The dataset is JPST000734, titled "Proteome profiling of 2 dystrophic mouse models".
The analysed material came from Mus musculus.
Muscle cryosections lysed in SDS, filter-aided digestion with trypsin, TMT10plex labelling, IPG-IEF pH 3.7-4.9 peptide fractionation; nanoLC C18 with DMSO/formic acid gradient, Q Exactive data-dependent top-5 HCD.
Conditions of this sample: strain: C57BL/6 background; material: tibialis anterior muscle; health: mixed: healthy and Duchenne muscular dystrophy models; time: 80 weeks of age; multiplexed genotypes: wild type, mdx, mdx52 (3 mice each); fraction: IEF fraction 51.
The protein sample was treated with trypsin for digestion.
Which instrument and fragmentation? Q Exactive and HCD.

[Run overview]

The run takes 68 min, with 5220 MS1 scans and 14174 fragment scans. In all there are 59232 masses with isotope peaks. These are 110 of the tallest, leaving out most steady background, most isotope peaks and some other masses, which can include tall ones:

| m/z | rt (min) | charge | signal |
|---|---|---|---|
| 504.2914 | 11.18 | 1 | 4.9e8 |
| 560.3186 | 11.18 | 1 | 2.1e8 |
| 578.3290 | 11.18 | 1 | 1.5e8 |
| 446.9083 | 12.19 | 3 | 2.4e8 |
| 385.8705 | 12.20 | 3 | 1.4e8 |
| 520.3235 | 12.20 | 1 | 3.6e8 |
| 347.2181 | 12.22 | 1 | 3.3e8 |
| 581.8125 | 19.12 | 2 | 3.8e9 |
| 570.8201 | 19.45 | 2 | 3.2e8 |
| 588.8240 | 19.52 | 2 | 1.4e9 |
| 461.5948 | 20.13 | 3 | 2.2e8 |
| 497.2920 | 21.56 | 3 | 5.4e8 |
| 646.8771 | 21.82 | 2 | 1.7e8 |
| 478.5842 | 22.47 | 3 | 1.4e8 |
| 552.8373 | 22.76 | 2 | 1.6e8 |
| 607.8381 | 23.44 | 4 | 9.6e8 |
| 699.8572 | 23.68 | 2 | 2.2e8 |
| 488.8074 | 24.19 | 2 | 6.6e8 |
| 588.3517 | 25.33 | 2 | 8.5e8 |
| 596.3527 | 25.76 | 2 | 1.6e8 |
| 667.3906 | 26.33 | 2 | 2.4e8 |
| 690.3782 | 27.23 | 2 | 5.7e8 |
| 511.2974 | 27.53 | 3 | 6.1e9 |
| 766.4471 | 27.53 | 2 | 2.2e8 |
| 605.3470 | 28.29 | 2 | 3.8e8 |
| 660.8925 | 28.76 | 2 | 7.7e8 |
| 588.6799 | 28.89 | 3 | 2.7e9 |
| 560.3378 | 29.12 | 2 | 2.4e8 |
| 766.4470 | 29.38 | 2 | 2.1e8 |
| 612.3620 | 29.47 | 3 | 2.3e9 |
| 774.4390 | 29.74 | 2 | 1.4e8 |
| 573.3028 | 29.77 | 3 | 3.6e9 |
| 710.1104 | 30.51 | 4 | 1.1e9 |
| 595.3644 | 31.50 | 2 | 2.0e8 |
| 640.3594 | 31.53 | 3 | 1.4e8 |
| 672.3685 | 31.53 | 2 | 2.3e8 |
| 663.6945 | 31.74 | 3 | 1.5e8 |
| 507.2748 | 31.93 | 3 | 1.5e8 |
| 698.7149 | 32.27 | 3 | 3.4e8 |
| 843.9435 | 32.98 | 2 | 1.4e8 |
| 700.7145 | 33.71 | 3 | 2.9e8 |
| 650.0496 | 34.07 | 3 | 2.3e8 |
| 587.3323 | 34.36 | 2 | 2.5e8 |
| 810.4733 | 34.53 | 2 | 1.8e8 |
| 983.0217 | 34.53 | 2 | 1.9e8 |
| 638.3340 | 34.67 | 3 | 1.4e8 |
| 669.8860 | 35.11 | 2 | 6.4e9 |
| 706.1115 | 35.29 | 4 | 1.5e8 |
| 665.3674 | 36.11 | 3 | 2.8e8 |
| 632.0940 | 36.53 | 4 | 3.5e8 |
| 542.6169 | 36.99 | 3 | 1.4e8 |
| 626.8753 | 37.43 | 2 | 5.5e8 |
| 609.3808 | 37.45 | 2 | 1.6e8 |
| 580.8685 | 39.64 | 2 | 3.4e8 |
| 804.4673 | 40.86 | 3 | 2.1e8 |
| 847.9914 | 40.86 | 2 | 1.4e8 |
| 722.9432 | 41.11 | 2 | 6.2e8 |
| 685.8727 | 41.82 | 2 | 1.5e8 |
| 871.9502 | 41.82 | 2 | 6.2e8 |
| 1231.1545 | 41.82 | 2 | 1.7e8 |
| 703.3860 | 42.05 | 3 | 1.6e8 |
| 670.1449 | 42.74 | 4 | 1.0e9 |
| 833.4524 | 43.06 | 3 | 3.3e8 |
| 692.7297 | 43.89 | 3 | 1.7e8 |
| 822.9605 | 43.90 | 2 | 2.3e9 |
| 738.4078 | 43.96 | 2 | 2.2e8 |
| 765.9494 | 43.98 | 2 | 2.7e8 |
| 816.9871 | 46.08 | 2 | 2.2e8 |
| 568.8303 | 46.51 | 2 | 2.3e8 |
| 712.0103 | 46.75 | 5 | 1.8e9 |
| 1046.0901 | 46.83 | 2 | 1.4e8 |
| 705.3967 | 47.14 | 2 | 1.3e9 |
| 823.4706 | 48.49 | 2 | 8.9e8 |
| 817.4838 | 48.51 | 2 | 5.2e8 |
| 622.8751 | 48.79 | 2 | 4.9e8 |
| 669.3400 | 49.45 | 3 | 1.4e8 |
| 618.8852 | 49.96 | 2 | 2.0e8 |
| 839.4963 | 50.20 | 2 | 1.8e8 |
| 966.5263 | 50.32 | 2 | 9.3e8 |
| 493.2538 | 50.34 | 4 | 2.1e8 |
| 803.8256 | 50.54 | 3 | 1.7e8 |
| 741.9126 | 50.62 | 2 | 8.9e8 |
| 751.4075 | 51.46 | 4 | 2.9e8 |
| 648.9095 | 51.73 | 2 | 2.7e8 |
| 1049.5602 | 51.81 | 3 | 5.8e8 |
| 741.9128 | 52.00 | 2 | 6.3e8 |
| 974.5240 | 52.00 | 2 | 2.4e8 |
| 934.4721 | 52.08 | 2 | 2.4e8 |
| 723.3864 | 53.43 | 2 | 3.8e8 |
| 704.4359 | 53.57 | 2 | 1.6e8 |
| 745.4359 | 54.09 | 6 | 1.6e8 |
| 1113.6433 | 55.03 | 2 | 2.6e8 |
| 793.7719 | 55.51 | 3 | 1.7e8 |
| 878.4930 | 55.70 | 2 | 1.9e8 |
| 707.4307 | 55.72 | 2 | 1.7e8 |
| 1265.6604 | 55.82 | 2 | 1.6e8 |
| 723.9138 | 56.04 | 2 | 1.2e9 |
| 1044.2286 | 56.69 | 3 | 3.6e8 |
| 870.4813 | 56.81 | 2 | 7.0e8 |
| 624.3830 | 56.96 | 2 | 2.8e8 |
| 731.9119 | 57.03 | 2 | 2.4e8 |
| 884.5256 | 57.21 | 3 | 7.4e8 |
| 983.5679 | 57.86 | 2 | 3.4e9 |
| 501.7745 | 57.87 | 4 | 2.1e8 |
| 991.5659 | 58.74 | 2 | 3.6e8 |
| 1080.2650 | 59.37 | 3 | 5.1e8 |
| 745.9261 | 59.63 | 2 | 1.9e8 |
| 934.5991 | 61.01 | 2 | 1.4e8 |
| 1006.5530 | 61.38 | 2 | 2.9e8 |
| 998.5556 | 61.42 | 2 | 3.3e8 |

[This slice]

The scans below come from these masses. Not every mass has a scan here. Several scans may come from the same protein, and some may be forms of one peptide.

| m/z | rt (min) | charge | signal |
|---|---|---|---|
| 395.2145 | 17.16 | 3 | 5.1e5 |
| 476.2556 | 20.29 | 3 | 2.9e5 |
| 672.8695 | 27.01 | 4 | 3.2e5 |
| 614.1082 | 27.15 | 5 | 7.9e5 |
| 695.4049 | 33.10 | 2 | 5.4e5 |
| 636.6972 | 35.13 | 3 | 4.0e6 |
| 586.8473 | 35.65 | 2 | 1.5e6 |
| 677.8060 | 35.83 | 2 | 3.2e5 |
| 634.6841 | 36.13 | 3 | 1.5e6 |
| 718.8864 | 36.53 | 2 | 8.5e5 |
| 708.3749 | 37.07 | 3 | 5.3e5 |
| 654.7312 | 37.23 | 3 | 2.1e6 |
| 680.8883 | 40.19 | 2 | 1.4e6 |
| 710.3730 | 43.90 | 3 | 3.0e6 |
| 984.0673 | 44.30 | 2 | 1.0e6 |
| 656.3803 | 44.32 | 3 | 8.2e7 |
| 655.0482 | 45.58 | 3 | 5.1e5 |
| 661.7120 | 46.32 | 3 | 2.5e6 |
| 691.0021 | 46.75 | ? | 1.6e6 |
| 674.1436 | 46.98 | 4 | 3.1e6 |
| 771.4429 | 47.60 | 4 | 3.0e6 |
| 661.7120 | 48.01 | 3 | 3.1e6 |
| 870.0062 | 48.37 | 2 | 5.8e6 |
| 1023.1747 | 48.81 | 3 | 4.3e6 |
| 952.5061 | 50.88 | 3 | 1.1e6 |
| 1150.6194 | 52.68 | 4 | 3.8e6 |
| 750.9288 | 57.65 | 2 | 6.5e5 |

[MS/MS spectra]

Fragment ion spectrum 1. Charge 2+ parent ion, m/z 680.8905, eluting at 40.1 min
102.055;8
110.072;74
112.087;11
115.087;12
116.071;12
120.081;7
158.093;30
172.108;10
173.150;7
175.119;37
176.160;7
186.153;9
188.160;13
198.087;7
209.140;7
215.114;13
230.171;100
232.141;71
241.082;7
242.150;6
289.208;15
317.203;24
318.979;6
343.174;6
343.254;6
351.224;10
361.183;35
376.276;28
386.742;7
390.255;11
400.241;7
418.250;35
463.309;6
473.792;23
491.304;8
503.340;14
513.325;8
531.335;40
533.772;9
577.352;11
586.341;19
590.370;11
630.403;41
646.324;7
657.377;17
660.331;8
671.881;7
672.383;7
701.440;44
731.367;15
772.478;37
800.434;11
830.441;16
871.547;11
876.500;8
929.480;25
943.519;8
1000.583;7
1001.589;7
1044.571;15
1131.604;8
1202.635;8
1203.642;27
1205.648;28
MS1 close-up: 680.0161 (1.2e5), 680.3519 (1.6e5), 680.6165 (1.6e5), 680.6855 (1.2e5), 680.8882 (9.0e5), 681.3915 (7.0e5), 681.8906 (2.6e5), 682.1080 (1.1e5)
Ion assignments:
y1 175.119
y2 232.141
y3 361.183
y6 660.331
y7 731.367
y8 830.441
y9 943.519
y10 1044.571
b1 317.203
b2 418.250
b3 531.335
b4 630.403
b5 701.440
b6 772.478
b7 871.547
b8 1000.583
y1-NH3 158.093
y2-NH3 215.114
y3-H2O 343.174
b2-H2O 400.241
b3-H2O 513.325
a1 289.208
a2 390.255
a3 503.340
prec-H2O^2 671.881
int. VAA 242.150
immonium E 102.055
immonium R-NH3 112.087
whole tag 230.171
prec-H2O^2 isotope 672.383
b8 isotope 1001.589
First choice: [+229.1629]-STIVAAVEEGR (probable, 90%)
Protein: Sarcoplasmic/endoplasmic reticulum calcium ATPase 1 (Atp2a1, Q8R429) (or a close relative)

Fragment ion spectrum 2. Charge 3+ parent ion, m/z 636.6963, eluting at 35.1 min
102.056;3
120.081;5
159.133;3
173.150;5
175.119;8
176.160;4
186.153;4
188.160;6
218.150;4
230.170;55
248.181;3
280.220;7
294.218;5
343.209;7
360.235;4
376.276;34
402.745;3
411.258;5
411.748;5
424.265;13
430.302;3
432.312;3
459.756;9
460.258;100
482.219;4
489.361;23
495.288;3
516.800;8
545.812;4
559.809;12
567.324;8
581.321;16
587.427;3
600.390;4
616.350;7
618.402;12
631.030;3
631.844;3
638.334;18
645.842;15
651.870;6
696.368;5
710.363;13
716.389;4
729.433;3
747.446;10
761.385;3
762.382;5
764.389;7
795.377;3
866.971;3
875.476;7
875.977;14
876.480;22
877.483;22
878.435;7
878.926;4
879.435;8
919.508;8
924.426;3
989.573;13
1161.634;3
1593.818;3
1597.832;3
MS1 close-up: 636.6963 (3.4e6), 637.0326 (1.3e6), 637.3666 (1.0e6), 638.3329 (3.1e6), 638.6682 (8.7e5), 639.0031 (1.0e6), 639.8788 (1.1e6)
Ion assignments:
y1 376.276
y2 489.361
y3 618.402
y5 876.480
y6 989.573
y6^2 495.288
b1 587.427
b1^2 294.218
b3^2 402.745
b4 919.508
b4^2 460.258
b5^2 516.800
b6 1161.634
b6^2 581.321
b7^2 645.842
b8^2 710.363
y3-H2O 600.390
y4-H2O 729.433
immonium E 102.056
whole tag 230.170
y5 isotope 877.483
First choice: [+229.1629]-K[+229.1629]C[+57.0215]GDLEEELK[+229.1629] (confident, 98%)
Protein: Tropomyosin beta chain (Tpm2, P58774) (or a close relative)

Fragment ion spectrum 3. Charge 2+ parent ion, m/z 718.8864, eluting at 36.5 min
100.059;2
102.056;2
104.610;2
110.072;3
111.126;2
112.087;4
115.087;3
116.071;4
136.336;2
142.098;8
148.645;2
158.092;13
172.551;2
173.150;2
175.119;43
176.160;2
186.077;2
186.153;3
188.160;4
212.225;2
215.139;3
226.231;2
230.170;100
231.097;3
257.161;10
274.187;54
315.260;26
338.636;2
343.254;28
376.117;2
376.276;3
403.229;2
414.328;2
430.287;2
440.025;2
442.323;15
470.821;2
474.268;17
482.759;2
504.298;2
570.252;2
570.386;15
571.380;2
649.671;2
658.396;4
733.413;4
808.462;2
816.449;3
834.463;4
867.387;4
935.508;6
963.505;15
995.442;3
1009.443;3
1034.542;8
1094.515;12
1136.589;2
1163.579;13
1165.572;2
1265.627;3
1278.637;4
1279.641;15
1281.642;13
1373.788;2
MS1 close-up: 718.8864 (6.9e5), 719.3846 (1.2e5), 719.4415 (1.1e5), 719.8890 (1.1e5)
Ion assignments:
y1 175.119
y2 274.187
y3 403.229
y4 474.268
y7 867.387
y8 995.442
y9 1094.515
b1 343.254
b2 442.323
b3 570.386
b4 733.413
b5 834.463
b6 963.505
b7 1034.542
b8 1163.579
y1-NH3 158.092
y2-NH3 257.161
b5-H2O 816.449
a1 315.260
a2 414.328
a6 935.508
int. TE 231.097
immonium E 102.056
immonium R-NH3 112.087
whole tag 230.170
First choice: [+229.1629]-IVQM[+31.9898]TEAEVR (probable, 90%)
Protein: Serine/threonine-protein phosphatase PP1-beta catalytic subunit (Ppp1cb, P62141)

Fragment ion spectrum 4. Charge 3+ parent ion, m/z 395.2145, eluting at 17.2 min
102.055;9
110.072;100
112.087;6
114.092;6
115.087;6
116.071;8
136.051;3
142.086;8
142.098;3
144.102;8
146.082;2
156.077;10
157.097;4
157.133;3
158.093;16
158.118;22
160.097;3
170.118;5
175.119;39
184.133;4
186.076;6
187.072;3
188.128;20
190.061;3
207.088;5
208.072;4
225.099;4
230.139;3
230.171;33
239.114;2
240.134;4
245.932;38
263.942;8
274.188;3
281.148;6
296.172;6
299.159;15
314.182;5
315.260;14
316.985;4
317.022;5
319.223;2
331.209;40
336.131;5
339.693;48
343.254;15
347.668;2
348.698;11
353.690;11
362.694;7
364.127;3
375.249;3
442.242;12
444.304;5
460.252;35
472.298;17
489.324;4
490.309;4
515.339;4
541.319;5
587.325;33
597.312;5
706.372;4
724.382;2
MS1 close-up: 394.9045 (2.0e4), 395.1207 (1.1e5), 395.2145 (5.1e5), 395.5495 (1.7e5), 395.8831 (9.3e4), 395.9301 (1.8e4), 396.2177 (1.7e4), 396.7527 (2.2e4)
Ion assignments:
y1 175.119
y2 274.188
y3 331.209
y4 460.252
y5 597.312
y5^2 299.159
b1 343.254
b2 472.298
b3 587.325
b4 724.382
b4^2 362.694
y1-NH3 158.093
y3-NH3 314.182
y4-H2O 442.242
y6-H2O^2 347.668
b4-H2O 706.372
b4-H2O^2 353.690
a1 315.260
a2 444.304
int. GV 157.097
int. EG 187.072
immonium E 102.055
immonium H 110.072
immonium R-NH3 112.087
whole tag 230.171
First choice: [+229.1629]-IEN[+0.9840]HEGVR (confident, 99%)
Protein: Pyruvate kinase PKM (Pkm, P52480)

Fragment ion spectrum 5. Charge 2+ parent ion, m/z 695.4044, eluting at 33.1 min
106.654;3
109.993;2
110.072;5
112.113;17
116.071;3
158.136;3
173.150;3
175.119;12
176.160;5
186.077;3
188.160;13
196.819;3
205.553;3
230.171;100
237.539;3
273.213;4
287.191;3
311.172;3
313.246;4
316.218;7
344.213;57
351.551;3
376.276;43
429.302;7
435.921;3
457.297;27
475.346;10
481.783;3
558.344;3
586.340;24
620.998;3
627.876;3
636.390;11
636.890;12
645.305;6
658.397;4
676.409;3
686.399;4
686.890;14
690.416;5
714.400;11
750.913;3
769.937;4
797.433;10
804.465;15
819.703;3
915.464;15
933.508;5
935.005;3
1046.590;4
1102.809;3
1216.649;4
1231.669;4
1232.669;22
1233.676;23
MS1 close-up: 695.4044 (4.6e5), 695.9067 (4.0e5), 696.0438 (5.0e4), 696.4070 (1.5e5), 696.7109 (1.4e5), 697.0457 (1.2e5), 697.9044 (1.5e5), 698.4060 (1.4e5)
Ion assignments:
y1 376.276
y4 804.465
y5 933.508
y6 1046.590
b1 344.213
b2 457.297
b3 586.340
y3-NH3 658.397
a1 316.218
a2 429.302
a3 558.344
prec-H2O^2 686.399
prec-NH3^2 686.890
whole tag 230.171
First choice: [+229.1629]-NLEEAK[+100.0160]K[+229.1629] (probable, 90%)
Protein: Asparagine--tRNA ligase, cytoplasmic (Nars1, Q8BP47)

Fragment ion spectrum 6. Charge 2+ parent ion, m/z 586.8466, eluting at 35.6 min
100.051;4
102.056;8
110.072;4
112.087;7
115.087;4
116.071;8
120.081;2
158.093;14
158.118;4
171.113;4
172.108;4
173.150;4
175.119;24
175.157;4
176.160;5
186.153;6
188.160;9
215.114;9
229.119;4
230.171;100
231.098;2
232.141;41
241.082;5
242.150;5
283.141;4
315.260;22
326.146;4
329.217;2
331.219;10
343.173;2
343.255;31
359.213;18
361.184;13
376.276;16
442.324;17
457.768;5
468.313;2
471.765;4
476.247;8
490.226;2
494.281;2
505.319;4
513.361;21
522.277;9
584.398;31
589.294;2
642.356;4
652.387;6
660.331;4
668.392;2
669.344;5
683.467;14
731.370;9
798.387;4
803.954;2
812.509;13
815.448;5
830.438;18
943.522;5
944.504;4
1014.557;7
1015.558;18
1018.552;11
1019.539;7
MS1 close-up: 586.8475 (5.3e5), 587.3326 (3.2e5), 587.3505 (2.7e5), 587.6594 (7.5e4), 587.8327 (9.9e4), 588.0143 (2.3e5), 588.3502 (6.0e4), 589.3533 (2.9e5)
Relative to scan 1, the neutral mass is about 188.09 Da lighter. Shared peaks include that scan's y1, y2, y3, y6, y7 and y8. Shifted by that mass: scan 1's b3 to 343.255 (b1 here), b4 to 442.324 (b2 here), b5 to 513.361 (b3 here), b6 to 584.398 (b4 here), b7 to 683.467 (b5 here).
Ion assignments:
y1 175.119
y2 232.141
y3 361.184
y4 490.226
y5 589.294
y6 660.331
y7 731.370
y8 830.438
b1 343.255
b2 442.324
b3 513.361
b4 584.398
b5 683.467
b6 812.509
y1-NH3 158.093
y2-NH3 215.114
y3-H2O 343.173
a1 315.260
int. VA 171.113
int. VE 229.119
int. VAA 242.150
immonium E 102.056
immonium R-NH3 112.087
whole tag 230.171
First choice: [+229.1629]-IVAAVEEGR (confident, 99%)
Protein: Sarcoplasmic/endoplasmic reticulum calcium ATPase 1 (Atp2a1, Q8R429) (or a close relative)

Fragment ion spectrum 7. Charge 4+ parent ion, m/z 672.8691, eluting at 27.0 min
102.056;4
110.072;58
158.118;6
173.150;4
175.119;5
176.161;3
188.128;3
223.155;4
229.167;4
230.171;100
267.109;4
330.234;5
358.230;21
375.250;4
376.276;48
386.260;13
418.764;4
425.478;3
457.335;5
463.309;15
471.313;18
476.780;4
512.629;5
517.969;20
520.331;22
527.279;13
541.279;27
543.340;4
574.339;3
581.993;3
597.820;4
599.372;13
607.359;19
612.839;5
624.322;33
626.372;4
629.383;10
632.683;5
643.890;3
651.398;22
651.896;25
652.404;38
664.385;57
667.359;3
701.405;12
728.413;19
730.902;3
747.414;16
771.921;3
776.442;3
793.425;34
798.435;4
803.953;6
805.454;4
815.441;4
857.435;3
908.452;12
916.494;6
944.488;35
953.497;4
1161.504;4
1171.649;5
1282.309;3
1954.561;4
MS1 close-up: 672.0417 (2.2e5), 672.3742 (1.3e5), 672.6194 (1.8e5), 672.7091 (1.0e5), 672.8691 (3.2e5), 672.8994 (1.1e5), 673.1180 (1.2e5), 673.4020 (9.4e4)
Ion assignments:
y1 376.276
y2 463.309
y3 520.331
y4 607.359
y6 793.425
y7 908.452
y10^2 747.414
y11^2 803.953
y12^3 581.993
b1 358.230
b2 471.313
b3 599.372
b4 728.413
b5 815.441
b6 944.488
b7^2 541.279
b8^2 597.820
b9^2 776.442
b9^3 517.969
y2-H2O^2 223.155
a1 330.234
a6 916.494
int. EH 267.109
int. K[+229.1629]V 457.335
int. K[+229.1629]VEN[+0.9840] 701.405
immonium E 102.056
immonium H 110.072
whole tag 230.171
First choice: [+229.1629]-QIQESEHIK[+229.1629]VEN[+0.9840]GESGSK[+229.1629] via the M+1 peak (probable, 90%)
Protein: Myosin light chain kinase, smooth muscle (Mylk, Q6PDN3)

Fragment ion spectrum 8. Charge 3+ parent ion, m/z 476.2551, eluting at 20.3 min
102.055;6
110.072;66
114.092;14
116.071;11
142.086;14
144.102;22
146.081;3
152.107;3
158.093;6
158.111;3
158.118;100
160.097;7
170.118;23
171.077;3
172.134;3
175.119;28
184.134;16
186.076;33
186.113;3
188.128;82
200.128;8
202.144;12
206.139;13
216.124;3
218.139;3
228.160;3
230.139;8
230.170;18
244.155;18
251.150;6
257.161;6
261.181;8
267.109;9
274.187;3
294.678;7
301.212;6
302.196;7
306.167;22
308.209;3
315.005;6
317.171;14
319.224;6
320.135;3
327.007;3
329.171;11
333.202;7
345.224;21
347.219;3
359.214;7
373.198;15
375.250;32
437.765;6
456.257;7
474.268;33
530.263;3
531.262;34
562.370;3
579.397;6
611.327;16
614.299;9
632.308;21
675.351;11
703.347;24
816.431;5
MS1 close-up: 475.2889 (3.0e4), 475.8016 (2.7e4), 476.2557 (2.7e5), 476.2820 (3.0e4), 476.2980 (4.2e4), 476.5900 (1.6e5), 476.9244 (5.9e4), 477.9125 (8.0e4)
Ion assignments:
y1 175.119
y2 274.187
y3 345.224
y4 474.268
y5 611.327
y5^2 306.167
b1 359.214
b3 531.262
b4 632.308
b5 703.347
b6 816.431
y1-NH3 158.093
y2-NH3 257.161
y4-H2O 456.257
b4-H2O 614.299
a5 675.351
immonium E 102.055
immonium H 110.072
whole tag 230.170
First choice: [+229.1629]-EGDTALHEAVR (confident, 99%)
Protein: Ankyrin repeat domain-containing protein 23 (Ankrd23, Q812A3)

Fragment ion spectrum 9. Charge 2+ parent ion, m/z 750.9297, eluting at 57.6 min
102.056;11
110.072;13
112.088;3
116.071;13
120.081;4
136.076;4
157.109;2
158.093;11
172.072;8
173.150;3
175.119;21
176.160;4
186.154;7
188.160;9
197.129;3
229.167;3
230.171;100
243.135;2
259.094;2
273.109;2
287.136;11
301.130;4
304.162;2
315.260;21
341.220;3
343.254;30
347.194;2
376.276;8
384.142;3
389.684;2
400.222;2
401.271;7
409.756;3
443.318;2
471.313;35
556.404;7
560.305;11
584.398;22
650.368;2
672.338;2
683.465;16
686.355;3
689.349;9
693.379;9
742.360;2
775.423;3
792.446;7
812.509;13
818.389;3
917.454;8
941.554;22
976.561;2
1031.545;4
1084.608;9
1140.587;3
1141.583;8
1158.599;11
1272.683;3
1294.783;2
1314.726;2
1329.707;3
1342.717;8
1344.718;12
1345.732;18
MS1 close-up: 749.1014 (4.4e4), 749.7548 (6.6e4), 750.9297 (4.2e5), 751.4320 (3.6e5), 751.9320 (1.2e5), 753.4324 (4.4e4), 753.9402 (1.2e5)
Ion assignments: none made
First choice: no peptide assigned

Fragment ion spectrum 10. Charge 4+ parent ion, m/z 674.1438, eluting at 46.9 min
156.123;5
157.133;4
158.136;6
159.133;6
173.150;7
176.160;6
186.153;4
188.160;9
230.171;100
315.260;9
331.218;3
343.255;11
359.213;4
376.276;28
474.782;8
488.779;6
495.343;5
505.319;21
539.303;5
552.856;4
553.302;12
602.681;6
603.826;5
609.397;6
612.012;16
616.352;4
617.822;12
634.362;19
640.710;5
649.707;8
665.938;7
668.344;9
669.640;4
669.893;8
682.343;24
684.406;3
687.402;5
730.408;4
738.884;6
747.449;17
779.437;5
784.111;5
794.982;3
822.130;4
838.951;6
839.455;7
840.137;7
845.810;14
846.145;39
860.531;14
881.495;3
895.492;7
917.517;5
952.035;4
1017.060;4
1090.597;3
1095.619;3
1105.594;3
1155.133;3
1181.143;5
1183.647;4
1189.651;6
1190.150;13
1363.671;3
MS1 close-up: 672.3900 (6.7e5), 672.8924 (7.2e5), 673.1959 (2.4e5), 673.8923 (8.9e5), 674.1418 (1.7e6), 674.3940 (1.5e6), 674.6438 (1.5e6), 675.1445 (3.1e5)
Ion assignments:
y1 376.276
y2 505.319
y3 634.362
y4 747.449
y5 860.531
y6^2 609.397
y7^2 665.938
y9^2 794.982
b1 359.213
b4^2 488.779
b5 1105.594
b5^2 553.302
b6^2 617.822
b7 1363.671
b7^2 682.343
b8^2 738.884
b9^2 917.517
b9^3 612.012
b10^3 649.707
b11^3 687.402
y3-H2O 616.352
a1 331.218
prec-H2O^4 669.640
whole tag 230.171
prec-H2O^4 isotope 669.893
First choice: [+229.1629]-ED[-18.0106]K[+229.1629]YEEEIK[+229.1629]LLEEK[+229.1629] (probable, 85%)
Protein: Tropomyosin beta chain (Tpm2, P58774)

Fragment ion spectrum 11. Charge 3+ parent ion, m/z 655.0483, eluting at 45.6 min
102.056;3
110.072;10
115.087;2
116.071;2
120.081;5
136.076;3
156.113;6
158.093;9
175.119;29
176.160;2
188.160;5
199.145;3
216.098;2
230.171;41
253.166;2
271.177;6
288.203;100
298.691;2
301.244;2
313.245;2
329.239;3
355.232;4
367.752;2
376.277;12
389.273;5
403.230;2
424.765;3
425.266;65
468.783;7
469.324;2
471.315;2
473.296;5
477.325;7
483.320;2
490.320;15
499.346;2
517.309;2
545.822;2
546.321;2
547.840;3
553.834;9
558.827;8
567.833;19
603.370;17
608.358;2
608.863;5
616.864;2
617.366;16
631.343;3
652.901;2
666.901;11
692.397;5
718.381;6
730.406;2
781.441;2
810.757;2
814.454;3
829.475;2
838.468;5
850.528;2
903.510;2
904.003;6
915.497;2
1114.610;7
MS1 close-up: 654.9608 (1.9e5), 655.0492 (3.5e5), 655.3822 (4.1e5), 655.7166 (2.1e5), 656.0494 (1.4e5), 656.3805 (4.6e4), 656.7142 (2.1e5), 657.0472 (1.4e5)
Ion assignments:
y1 175.119
y2 288.203
y3 403.230
y5 631.343
y6 730.406
y7 829.475
y10 1114.610
b2^2 367.752
b3^2 425.266
b4^2 468.783
b5^2 517.309
b6^2 567.833
b7^2 617.366
b8^2 666.901
b11^2 838.468
y1-NH3 158.093
y2-NH3 271.177
b6-H2O^2 558.827
b7-H2O^2 608.358
int. VV 199.145
int. K[+229.1629]D 473.296
immonium E 102.056
immonium F 120.081
whole tag 230.171
First choice: [+229.1629]-FK[+229.1629]DSPTVVVEDLR (confident, 99%)
Protein: Arf-GAP with coiled-coil, ANK repeat and PH domain-containing protein 2 (Acap2, Q6ZQK5)

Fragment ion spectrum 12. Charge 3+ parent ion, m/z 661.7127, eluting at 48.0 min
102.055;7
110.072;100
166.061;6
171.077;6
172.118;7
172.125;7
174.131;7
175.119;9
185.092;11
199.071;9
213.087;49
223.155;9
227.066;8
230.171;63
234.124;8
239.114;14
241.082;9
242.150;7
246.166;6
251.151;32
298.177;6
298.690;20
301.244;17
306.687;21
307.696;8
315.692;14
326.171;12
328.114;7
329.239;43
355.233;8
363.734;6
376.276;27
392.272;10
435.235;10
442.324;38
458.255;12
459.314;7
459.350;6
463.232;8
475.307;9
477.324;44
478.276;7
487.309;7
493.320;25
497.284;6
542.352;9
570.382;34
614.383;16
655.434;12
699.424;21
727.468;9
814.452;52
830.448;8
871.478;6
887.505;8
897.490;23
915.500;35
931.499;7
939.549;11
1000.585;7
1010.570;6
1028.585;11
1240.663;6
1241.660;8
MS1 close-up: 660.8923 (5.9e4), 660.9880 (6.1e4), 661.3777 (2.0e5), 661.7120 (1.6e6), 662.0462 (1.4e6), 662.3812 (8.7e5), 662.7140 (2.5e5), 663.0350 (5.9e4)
Ion assignments:
y1 376.276
y2 477.324
y3 614.383
y3^2 307.696
y4 727.468
y6^2 478.276
b1 329.239
b2 442.324
b3 570.382
b4 699.424
b5 814.452
b6 915.500
b7 1028.585
y2-H2O 459.314
y3-H2O^2 298.690
y4-H2O^2 355.233
b6-H2O 897.490
b7-H2O 1010.570
a1 301.244
a6 887.505
a7 1000.585
int. LH-CO 223.155
int. HT 239.114
int. LQ 242.150
int. LH 251.151
immonium E 102.055
immonium H 110.072
whole tag 230.171
First choice: [+229.1629]-VLQEDTLP[+15.9949]DLHTK[+229.1629] (likely, 75%)
Protein: Basigin (Bsg, P18572), if the peptide is right

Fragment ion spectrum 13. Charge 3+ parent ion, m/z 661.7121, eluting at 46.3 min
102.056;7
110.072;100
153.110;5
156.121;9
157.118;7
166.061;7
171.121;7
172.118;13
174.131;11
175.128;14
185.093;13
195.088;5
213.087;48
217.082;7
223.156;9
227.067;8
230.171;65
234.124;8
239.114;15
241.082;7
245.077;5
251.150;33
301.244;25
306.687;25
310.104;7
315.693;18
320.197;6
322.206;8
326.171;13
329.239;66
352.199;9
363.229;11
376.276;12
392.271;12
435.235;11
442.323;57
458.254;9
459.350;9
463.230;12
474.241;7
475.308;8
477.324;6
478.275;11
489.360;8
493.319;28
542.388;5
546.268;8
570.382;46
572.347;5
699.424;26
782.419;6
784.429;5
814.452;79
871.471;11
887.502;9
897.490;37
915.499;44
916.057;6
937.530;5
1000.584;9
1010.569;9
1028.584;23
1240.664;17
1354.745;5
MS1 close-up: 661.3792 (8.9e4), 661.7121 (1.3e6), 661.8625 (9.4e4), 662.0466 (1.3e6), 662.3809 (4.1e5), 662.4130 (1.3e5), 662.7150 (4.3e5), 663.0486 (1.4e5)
Ion assignments:
y1 376.276
y2 477.324
y3^2 315.693
y6^2 478.275
b1 329.239
b2 442.323
b3 570.382
b4 699.424
b5 814.452
b6 915.499
b7 1028.584
b9 1240.664
y3-H2O^2 306.687
y4-H2O^2 363.229
y6-H2O 937.530
b6-H2O 897.490
b7-H2O 1010.569
a1 301.244
a3 542.388
a6 887.502
a7 1000.584
int. PD-CO 185.093
int. PD 213.087
int. DT 217.082
int. ED-H2O 227.067
int. ED 245.077
int. LPD 326.171
immonium E 102.056
immonium H 110.072
whole tag 230.171
First choice: [+229.1629]-VLQEDTLPDLH[+15.9949]TK[+229.1629] (possible, 45%)
Protein: Basigin (Bsg, P18572), if the peptide is right

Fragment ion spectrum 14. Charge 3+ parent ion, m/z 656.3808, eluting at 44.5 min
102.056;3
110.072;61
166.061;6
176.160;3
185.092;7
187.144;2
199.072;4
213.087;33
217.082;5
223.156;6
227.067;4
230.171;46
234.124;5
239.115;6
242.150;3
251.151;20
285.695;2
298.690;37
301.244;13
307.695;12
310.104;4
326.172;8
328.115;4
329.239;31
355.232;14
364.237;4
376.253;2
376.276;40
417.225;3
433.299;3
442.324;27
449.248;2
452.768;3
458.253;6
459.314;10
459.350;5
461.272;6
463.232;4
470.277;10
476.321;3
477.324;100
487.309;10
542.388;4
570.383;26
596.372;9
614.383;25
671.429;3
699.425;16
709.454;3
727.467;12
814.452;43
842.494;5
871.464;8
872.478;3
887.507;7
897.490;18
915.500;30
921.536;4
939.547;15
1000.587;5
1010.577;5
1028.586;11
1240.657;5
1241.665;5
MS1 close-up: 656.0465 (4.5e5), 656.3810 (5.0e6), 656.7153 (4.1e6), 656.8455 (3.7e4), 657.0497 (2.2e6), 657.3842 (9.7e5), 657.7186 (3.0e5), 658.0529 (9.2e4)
Ion assignments:
y1 376.276
y2 477.324
y3 614.383
y3^2 307.695
y4 727.467
y4^2 364.237
y5 842.494
y6 939.547
y6^2 470.277
b1 329.239
b2 442.324
b3 570.383
b4 699.425
b5 814.452
b6 915.500
b7 1028.586
b9 1240.657
y2-H2O 459.314
y3-H2O 596.372
y3-H2O^2 298.690
y4-H2O 709.454
y4-H2O^2 355.232
y6-H2O 921.536
y6-H2O^2 461.272
b6-H2O 897.490
b7-H2O 1010.577
a1 301.244
a3 542.388
a4 671.429
a6 887.507
a7 1000.587
int. PD-CO 185.092
int. DT-H2O 199.072
int. PD 213.087
int. DT 217.082
int. LH-CO 223.156
int. HT 239.115
int. LQ 242.150
int. LH 251.151
int. LPD 326.172
int. PDLH 463.232
immonium E 102.056
immonium H 110.072
whole tag 230.171
b9 isotope 1241.665
First choice: [+229.1629]-VLQEDTLPDLHTK[+229.1629] (confident, 99%)
Protein: Basigin (Bsg, P18572)

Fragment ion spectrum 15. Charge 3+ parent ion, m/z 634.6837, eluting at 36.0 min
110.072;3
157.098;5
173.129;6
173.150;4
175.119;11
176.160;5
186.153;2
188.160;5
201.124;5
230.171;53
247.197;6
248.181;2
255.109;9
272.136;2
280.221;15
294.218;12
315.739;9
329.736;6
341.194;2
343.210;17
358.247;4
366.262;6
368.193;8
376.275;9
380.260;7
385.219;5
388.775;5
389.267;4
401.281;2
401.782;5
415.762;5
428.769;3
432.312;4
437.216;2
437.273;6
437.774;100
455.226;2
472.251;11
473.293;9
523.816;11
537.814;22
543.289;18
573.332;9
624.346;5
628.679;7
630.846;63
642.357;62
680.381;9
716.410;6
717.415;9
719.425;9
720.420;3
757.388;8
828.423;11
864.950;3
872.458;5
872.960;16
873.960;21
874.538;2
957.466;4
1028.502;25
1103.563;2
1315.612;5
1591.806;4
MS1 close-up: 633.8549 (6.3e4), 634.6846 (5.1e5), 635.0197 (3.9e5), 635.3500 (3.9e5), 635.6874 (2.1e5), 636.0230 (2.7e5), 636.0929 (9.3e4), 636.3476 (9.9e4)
Ion assignments:
y1 175.119
y2 272.136
y3 385.219
y4 472.251
y5 543.289
y6 642.357
y7 757.388
y8 828.423
y9 957.466
y10 1028.502
y13 1315.612
b1^2 294.218
b2^2 329.736
b3^2 380.260
b4 874.538
b4^2 437.774
b5^2 473.293
b6^2 537.814
b7^2 573.332
b8^2 630.846
b9^2 680.381
y2-NH3 255.109
y3-NH3 368.193
y4-NH3 455.226
y6-H2O 624.346
b4-H2O^2 428.769
prec-H2O^3 628.679
int. SL-CO 173.129
int. SL 201.124
whole tag 230.171
First choice: [+229.1629]-K[+229.1629]ATDAEADVASLN[-17.0265]R (likely, 75%)
Protein: Tropomyosin beta chain (Tpm2, P58774) (or a close relative), if the peptide is right

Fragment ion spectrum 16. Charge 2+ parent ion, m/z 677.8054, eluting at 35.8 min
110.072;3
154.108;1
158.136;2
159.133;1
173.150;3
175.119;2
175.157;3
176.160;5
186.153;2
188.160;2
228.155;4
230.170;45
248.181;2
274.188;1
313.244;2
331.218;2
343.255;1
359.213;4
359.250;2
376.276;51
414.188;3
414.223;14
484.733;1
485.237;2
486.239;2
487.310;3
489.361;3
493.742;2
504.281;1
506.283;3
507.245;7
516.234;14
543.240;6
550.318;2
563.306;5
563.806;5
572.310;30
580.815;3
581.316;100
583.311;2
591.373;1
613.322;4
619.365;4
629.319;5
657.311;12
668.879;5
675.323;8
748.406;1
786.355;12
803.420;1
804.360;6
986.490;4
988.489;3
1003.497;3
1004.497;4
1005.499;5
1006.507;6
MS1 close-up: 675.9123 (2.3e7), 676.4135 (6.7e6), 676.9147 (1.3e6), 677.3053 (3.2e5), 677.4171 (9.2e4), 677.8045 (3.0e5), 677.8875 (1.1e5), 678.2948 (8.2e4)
Ion assignments: none made
First choice: unidentified

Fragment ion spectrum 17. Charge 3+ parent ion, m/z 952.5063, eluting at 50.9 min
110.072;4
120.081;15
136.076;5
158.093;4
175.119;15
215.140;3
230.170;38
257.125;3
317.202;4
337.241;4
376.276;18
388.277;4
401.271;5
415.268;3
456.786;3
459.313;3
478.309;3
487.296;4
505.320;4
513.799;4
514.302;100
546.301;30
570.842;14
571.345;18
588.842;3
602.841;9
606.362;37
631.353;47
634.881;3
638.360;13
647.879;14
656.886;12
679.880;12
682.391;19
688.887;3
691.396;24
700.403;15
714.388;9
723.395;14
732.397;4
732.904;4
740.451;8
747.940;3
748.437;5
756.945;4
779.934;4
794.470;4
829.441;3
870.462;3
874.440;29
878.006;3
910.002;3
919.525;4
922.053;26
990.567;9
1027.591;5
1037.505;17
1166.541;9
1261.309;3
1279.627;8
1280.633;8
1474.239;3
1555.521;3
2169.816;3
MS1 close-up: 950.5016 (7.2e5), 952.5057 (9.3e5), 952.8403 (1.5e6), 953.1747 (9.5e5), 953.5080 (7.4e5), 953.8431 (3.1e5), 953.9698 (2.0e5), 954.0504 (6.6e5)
Ion assignments:
y1 175.119
y6 631.353
y9 874.440
y10 1037.505
y11 1166.541
y12 1279.627
b3^2 415.268
b5^2 546.301
b6^2 602.841
b7^2 638.360
b8^2 688.887
b9^2 732.397
b12^2 910.002
y1-NH3 158.093
b5-CH4SO 1027.591
b8-H2O^2 679.880
b9-H2O^2 723.395
b10-H2O^2 779.934
int. ANA 257.125
immonium Y 136.076
whole tag 230.170
b9^2 isotope 732.904
y12 isotope 1280.633
First choice: [+229.1629]-K[+229.1629]NQM[+15.9949]DIATSLLEYGADANAVTR (confident, 99%)
Protein: Ankyrin-3 (Ank3, G5E8K5)

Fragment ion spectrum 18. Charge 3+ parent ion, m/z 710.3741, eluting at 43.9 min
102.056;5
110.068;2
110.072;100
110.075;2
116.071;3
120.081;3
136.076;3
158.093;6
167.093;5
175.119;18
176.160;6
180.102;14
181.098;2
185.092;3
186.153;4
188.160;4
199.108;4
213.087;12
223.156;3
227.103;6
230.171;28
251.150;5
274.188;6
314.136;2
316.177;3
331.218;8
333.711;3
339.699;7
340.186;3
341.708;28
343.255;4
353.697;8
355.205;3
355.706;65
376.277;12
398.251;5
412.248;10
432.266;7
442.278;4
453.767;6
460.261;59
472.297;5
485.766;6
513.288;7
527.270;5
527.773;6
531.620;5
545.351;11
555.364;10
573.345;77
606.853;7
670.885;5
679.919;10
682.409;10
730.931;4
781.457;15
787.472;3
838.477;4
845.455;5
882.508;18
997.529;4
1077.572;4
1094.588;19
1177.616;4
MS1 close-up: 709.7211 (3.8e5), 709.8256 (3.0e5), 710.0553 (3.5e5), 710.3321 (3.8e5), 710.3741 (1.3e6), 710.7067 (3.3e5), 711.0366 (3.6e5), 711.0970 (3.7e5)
Ion assignments: none made
First choice: unassigned

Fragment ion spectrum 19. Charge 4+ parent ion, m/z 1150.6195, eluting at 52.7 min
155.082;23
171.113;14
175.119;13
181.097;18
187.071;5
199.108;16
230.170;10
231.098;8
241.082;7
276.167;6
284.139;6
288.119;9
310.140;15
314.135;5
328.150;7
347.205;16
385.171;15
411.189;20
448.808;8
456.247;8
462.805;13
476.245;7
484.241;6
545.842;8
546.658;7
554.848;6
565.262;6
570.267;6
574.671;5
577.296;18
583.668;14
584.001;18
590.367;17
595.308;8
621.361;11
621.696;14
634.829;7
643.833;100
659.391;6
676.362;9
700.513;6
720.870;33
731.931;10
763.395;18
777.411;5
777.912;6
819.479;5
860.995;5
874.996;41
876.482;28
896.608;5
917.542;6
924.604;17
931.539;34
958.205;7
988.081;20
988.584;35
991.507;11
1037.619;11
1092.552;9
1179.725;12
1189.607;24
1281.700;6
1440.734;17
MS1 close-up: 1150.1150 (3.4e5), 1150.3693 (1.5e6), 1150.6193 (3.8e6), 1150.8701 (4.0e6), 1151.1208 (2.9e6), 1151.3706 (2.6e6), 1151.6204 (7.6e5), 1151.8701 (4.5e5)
Ion assignments:
y1 175.119
y2 276.167
y3 347.205
y4 476.245
y5 577.296
y6 676.362
y7 763.395
y8 876.482
y9 991.507
y10 1092.552
y11 1189.607
y11^2 595.308
y12^2 643.833
y14 1440.734
y14^2 720.870
y15^2 777.411
b2 700.513
b4 924.604
b4^2 462.805
b6^2 554.848
b7 1179.725
b7^2 590.367
b9^2 731.931
b12^2 874.996
b12^3 583.668
b13^2 931.539
b13^3 621.361
b14^2 988.081
b15^2 1037.619
b19^2 1281.700
y12-H2O^2 634.829
b6-H2O^2 545.842
a4 896.608
int. PG 155.082
int. PT-CO 171.113
int. PT-H2O 181.097
int. EG 187.071
int. PT 199.108
int. TE 231.098
int. PW 284.139
int. TEG 288.119
int. EPT-H2O 310.140
int. PTD 314.135
int. EPT 328.150
int. PTEG 385.171
int. PPTD 411.189
int. PTEGV 484.241
int. PGPPTD 565.262
int. PWTGQ 570.267
whole tag 230.170
b12^3 isotope 584.001
b13^3 isotope 621.696
y15^2 isotope 777.912
b14^2 isotope 988.584
First choice: [+229.1629]-LK[+229.1629]SHPSAPWTGQIIVTEEEPTEGVIPGPPTDLSVTEATR via the M+1 peak (confident, 99%)
Protein: Myomesin-1 (Myom1, Q62234)

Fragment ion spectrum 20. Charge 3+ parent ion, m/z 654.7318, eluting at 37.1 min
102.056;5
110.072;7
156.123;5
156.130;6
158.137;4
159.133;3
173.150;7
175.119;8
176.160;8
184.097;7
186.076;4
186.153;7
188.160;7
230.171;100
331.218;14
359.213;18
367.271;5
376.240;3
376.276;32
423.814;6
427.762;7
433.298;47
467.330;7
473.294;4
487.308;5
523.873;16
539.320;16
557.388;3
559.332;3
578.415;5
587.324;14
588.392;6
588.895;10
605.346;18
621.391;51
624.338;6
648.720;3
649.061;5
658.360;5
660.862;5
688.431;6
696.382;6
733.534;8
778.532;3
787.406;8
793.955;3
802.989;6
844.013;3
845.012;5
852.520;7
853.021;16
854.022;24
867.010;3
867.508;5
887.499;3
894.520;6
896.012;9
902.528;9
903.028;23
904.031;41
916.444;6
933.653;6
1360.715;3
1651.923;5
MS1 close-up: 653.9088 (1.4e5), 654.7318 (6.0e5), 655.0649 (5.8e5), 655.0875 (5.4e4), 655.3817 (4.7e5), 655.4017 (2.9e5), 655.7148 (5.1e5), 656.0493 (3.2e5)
Ion assignments:
y1 376.276
y2 733.534
y2^2 367.271
y3^2 423.814
y4 933.653
y4^2 467.330
y5^2 523.873
y6^2 588.392
y8^2 688.431
b1 359.213
b2 587.324
b3 658.360
b4 787.406
b5 916.444
b9^2 793.955
a1 331.218
a2 559.332
prec-H2O^3 648.720
prec-NH3^3 649.061
immonium E 102.056
whole tag 230.171
First choice: [+229.1629]-EK[+100.0160]AEELSLK[+229.1629]K[+229.1629] (probable, 90%)
Protein: Myomesin-1 (Myom1, Q62234)

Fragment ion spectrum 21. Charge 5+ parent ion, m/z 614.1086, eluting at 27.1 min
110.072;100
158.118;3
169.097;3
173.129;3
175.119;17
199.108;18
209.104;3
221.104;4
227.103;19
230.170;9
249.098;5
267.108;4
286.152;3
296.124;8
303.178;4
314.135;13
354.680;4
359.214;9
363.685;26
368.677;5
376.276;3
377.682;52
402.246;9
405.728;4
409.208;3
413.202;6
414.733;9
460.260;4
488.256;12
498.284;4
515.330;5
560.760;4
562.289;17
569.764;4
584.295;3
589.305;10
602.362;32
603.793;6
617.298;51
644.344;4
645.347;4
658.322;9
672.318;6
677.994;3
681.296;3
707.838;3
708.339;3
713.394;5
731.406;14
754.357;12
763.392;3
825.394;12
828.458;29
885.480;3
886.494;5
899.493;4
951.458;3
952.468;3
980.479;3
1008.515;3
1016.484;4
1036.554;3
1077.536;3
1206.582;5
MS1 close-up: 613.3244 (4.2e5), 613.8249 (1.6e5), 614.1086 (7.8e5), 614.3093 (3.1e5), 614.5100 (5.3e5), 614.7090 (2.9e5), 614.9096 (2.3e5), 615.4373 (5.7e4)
Ion assignments:
y1 175.119
y2 303.178
y3 402.246
y4 515.330
y5 602.362
y6 731.406
y7 828.458
y7^2 414.733
y8 899.493
y9 1036.554
y17^2 1008.515
b1 359.214
b2 488.256
b3 617.298
b4 754.357
b4^2 377.682
b5 825.394
b5^2 413.202
b8^2 569.764
b14^2 951.458
y2-NH3 286.152
y6-H2O 713.394
y7-H2O^2 405.728
b4-H2O^2 368.677
b8-H2O^2 560.760
a2 460.260
a3 589.305
int. AP 169.097
int. PE-CO 199.108
int. HA 209.104
int. PE 227.103
int. EH-H2O 249.098
int. EH 267.108
int. PES-H2O 296.124
int. PES 314.135
immonium H 110.072
whole tag 230.170
First choice: [+229.1629]-EEEHAPESIVHREEEHAPESIVQR (confident, 99%)
Protein: a variant or close relative of Cardiomyopathy-associated protein 5 (Cmya5, Q70KF4)

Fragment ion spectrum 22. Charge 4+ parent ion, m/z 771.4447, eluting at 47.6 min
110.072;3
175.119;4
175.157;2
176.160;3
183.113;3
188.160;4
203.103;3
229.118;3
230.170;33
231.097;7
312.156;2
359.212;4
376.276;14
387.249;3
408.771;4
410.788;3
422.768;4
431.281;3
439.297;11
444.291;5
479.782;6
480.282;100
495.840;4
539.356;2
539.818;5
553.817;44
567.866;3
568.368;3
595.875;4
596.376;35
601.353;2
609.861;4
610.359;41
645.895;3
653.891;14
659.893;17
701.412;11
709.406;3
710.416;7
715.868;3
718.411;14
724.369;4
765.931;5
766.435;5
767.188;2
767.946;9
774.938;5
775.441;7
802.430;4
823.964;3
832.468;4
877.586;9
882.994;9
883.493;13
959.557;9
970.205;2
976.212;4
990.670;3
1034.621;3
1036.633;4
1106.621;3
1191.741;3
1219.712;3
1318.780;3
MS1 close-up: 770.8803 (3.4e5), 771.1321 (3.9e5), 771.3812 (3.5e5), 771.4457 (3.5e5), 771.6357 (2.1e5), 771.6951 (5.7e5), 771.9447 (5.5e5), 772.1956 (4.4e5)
Ion assignments:
y1 376.276
y3^2 410.788
y4 877.586
y4^2 439.297
y5 990.670
y5^2 495.840
y6^2 539.356
y7^2 567.866
y8 1191.741
y8^2 596.376
y9^2 653.891
y10^2 718.411
y11^2 767.946
y12^2 832.468
y13^2 882.994
b1 359.212
b3^2 387.249
b4^2 422.768
b5 959.557
b5^2 480.282
b6 1106.621
b6^2 553.817
b7 1219.712
b7^2 610.359
b8 1318.780
b8^2 659.893
b9^2 710.416
b10^2 774.938
y10-H2O^2 709.406
b7-H2O^2 601.353
b9-H2O^2 701.412
b10-H2O^2 765.931
prec-NH3^4 767.188
int. TE-CO 203.103
int. EV 229.118
int. TE 231.097
whole tag 230.170
y7^2 isotope 568.368
b10-H2O^2 isotope 766.435
b10^2 isotope 775.441
y13^2 isotope 883.493
First choice: [+229.1629]-EK[+229.1629]GADFLVTEVEN[+0.9840]GGSLGSK[+229.1629]K[+229.1629] (confident, 99%)
Protein: Pyruvate kinase PKM (Pkm, P52480)

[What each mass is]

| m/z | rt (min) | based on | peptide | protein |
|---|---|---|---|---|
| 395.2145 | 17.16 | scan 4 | [+229.1629]-IEN[+0.9840]HEGVR | Pkm |
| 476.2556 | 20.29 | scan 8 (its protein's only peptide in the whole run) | [+229.1629]-EGDTALHEAVR | Ankrd23 (rests on one peptide) |
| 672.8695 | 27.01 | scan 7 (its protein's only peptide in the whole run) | [+229.1629]-QIQESEHIK[+229.1629]VEN[+0.9840]GESGSK[+229.1629] via the M+1 peak | Mylk (rests on one peptide) |
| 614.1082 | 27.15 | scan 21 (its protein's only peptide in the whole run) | [+229.1629]-EEEHAPESIVHREEEHAPESIVQR | a variant or close relative of Cmya5 (rests on one peptide) |
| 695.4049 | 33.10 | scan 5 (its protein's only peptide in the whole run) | [+229.1629]-NLEEAK[+100.0160]K[+229.1629] | Nars1 (rests on one peptide) |
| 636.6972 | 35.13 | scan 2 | [+229.1629]-K[+229.1629]C[+57.0215]GDLEEELK[+229.1629] | Tpm2 (or a close relative) |
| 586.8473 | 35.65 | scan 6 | [+229.1629]-IVAAVEEGR | Atp2a1 (or a close relative) |
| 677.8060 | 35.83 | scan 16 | unknown | - |
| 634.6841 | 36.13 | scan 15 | [+229.1629]-K[+229.1629]ATDAEADVASLN[-17.0265]R (uncertain) | Tpm2 (or a close relative), if the peptide is right |
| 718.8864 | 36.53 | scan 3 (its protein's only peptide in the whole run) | [+229.1629]-IVQM[+31.9898]TEAEVR | Ppp1cb (rests on one peptide) |
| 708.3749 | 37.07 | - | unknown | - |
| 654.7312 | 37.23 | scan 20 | [+229.1629]-EK[+100.0160]AEELSLK[+229.1629]K[+229.1629] | Myom1 |
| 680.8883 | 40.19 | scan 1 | [+229.1629]-STIVAAVEEGR | Atp2a1 (or a close relative) |
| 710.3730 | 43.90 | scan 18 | unknown | - |
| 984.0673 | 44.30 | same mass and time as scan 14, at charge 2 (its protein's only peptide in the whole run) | [+229.1629]-VLQEDTLPDLHTK[+229.1629] | Bsg (rests on one peptide) |
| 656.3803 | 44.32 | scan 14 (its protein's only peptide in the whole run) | [+229.1629]-VLQEDTLPDLHTK[+229.1629] | Bsg (rests on one peptide) |
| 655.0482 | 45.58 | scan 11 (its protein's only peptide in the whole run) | [+229.1629]-FK[+229.1629]DSPTVVVEDLR | Acap2 (rests on one peptide) |
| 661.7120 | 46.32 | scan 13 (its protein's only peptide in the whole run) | [+229.1629]-VLQEDTLPDLH[+15.9949]TK[+229.1629] (only a guess) | Bsg, if the peptide is right (rests on one peptide) |
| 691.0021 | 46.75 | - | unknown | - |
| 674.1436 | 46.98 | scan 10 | [+229.1629]-ED[-18.0106]K[+229.1629]YEEEIK[+229.1629]LLEEK[+229.1629] | Tpm2 |
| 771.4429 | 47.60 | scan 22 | [+229.1629]-EK[+229.1629]GADFLVTEVEN[+0.9840]GGSLGSK[+229.1629]K[+229.1629] | Pkm |
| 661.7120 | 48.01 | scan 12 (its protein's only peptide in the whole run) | [+229.1629]-VLQEDTLP[+15.9949]DLHTK[+229.1629] (uncertain) | Bsg, if the peptide is right (rests on one peptide) |
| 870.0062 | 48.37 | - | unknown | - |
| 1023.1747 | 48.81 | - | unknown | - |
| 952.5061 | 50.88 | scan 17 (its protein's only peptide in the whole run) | [+229.1629]-K[+229.1629]NQM[+15.9949]DIATSLLEYGADANAVTR | Ank3 (rests on one peptide) |
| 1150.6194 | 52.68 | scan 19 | [+229.1629]-LK[+229.1629]SHPSAPWTGQIIVTEEEPTEGVIPGPPTDLSVTEATR via the M+1 peak | Myom1 |
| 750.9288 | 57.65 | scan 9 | unknown | - |

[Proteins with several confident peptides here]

- Scans 1 and 6: 2 peptides of Sarcoplasmic/endoplasmic reticulum calcium ATPase 1 (Atp2a1, Q8R429). These scans cover residues 741-751 of its 994 residues. Each could also come from a close relative.
- Scans 2 and 10: 2 peptides of Tropomyosin beta chain (Tpm2, P58774). These scans cover residues 189-198 and 218-231 of its 284 residues. 1 of the peptides could also come from a close relative. Scan 15 may belong here too.
- Scans 4 and 22: 2 peptides of Pyruvate kinase PKM (Pkm, P52480). These scans cover residues 187-207 and 271-278 of its 531 residues.
- Scans 19 and 20: 2 peptides of Myomesin-1 (Myom1, Q62234). These scans cover residues 228-237 and 593-631 of its 1667 residues.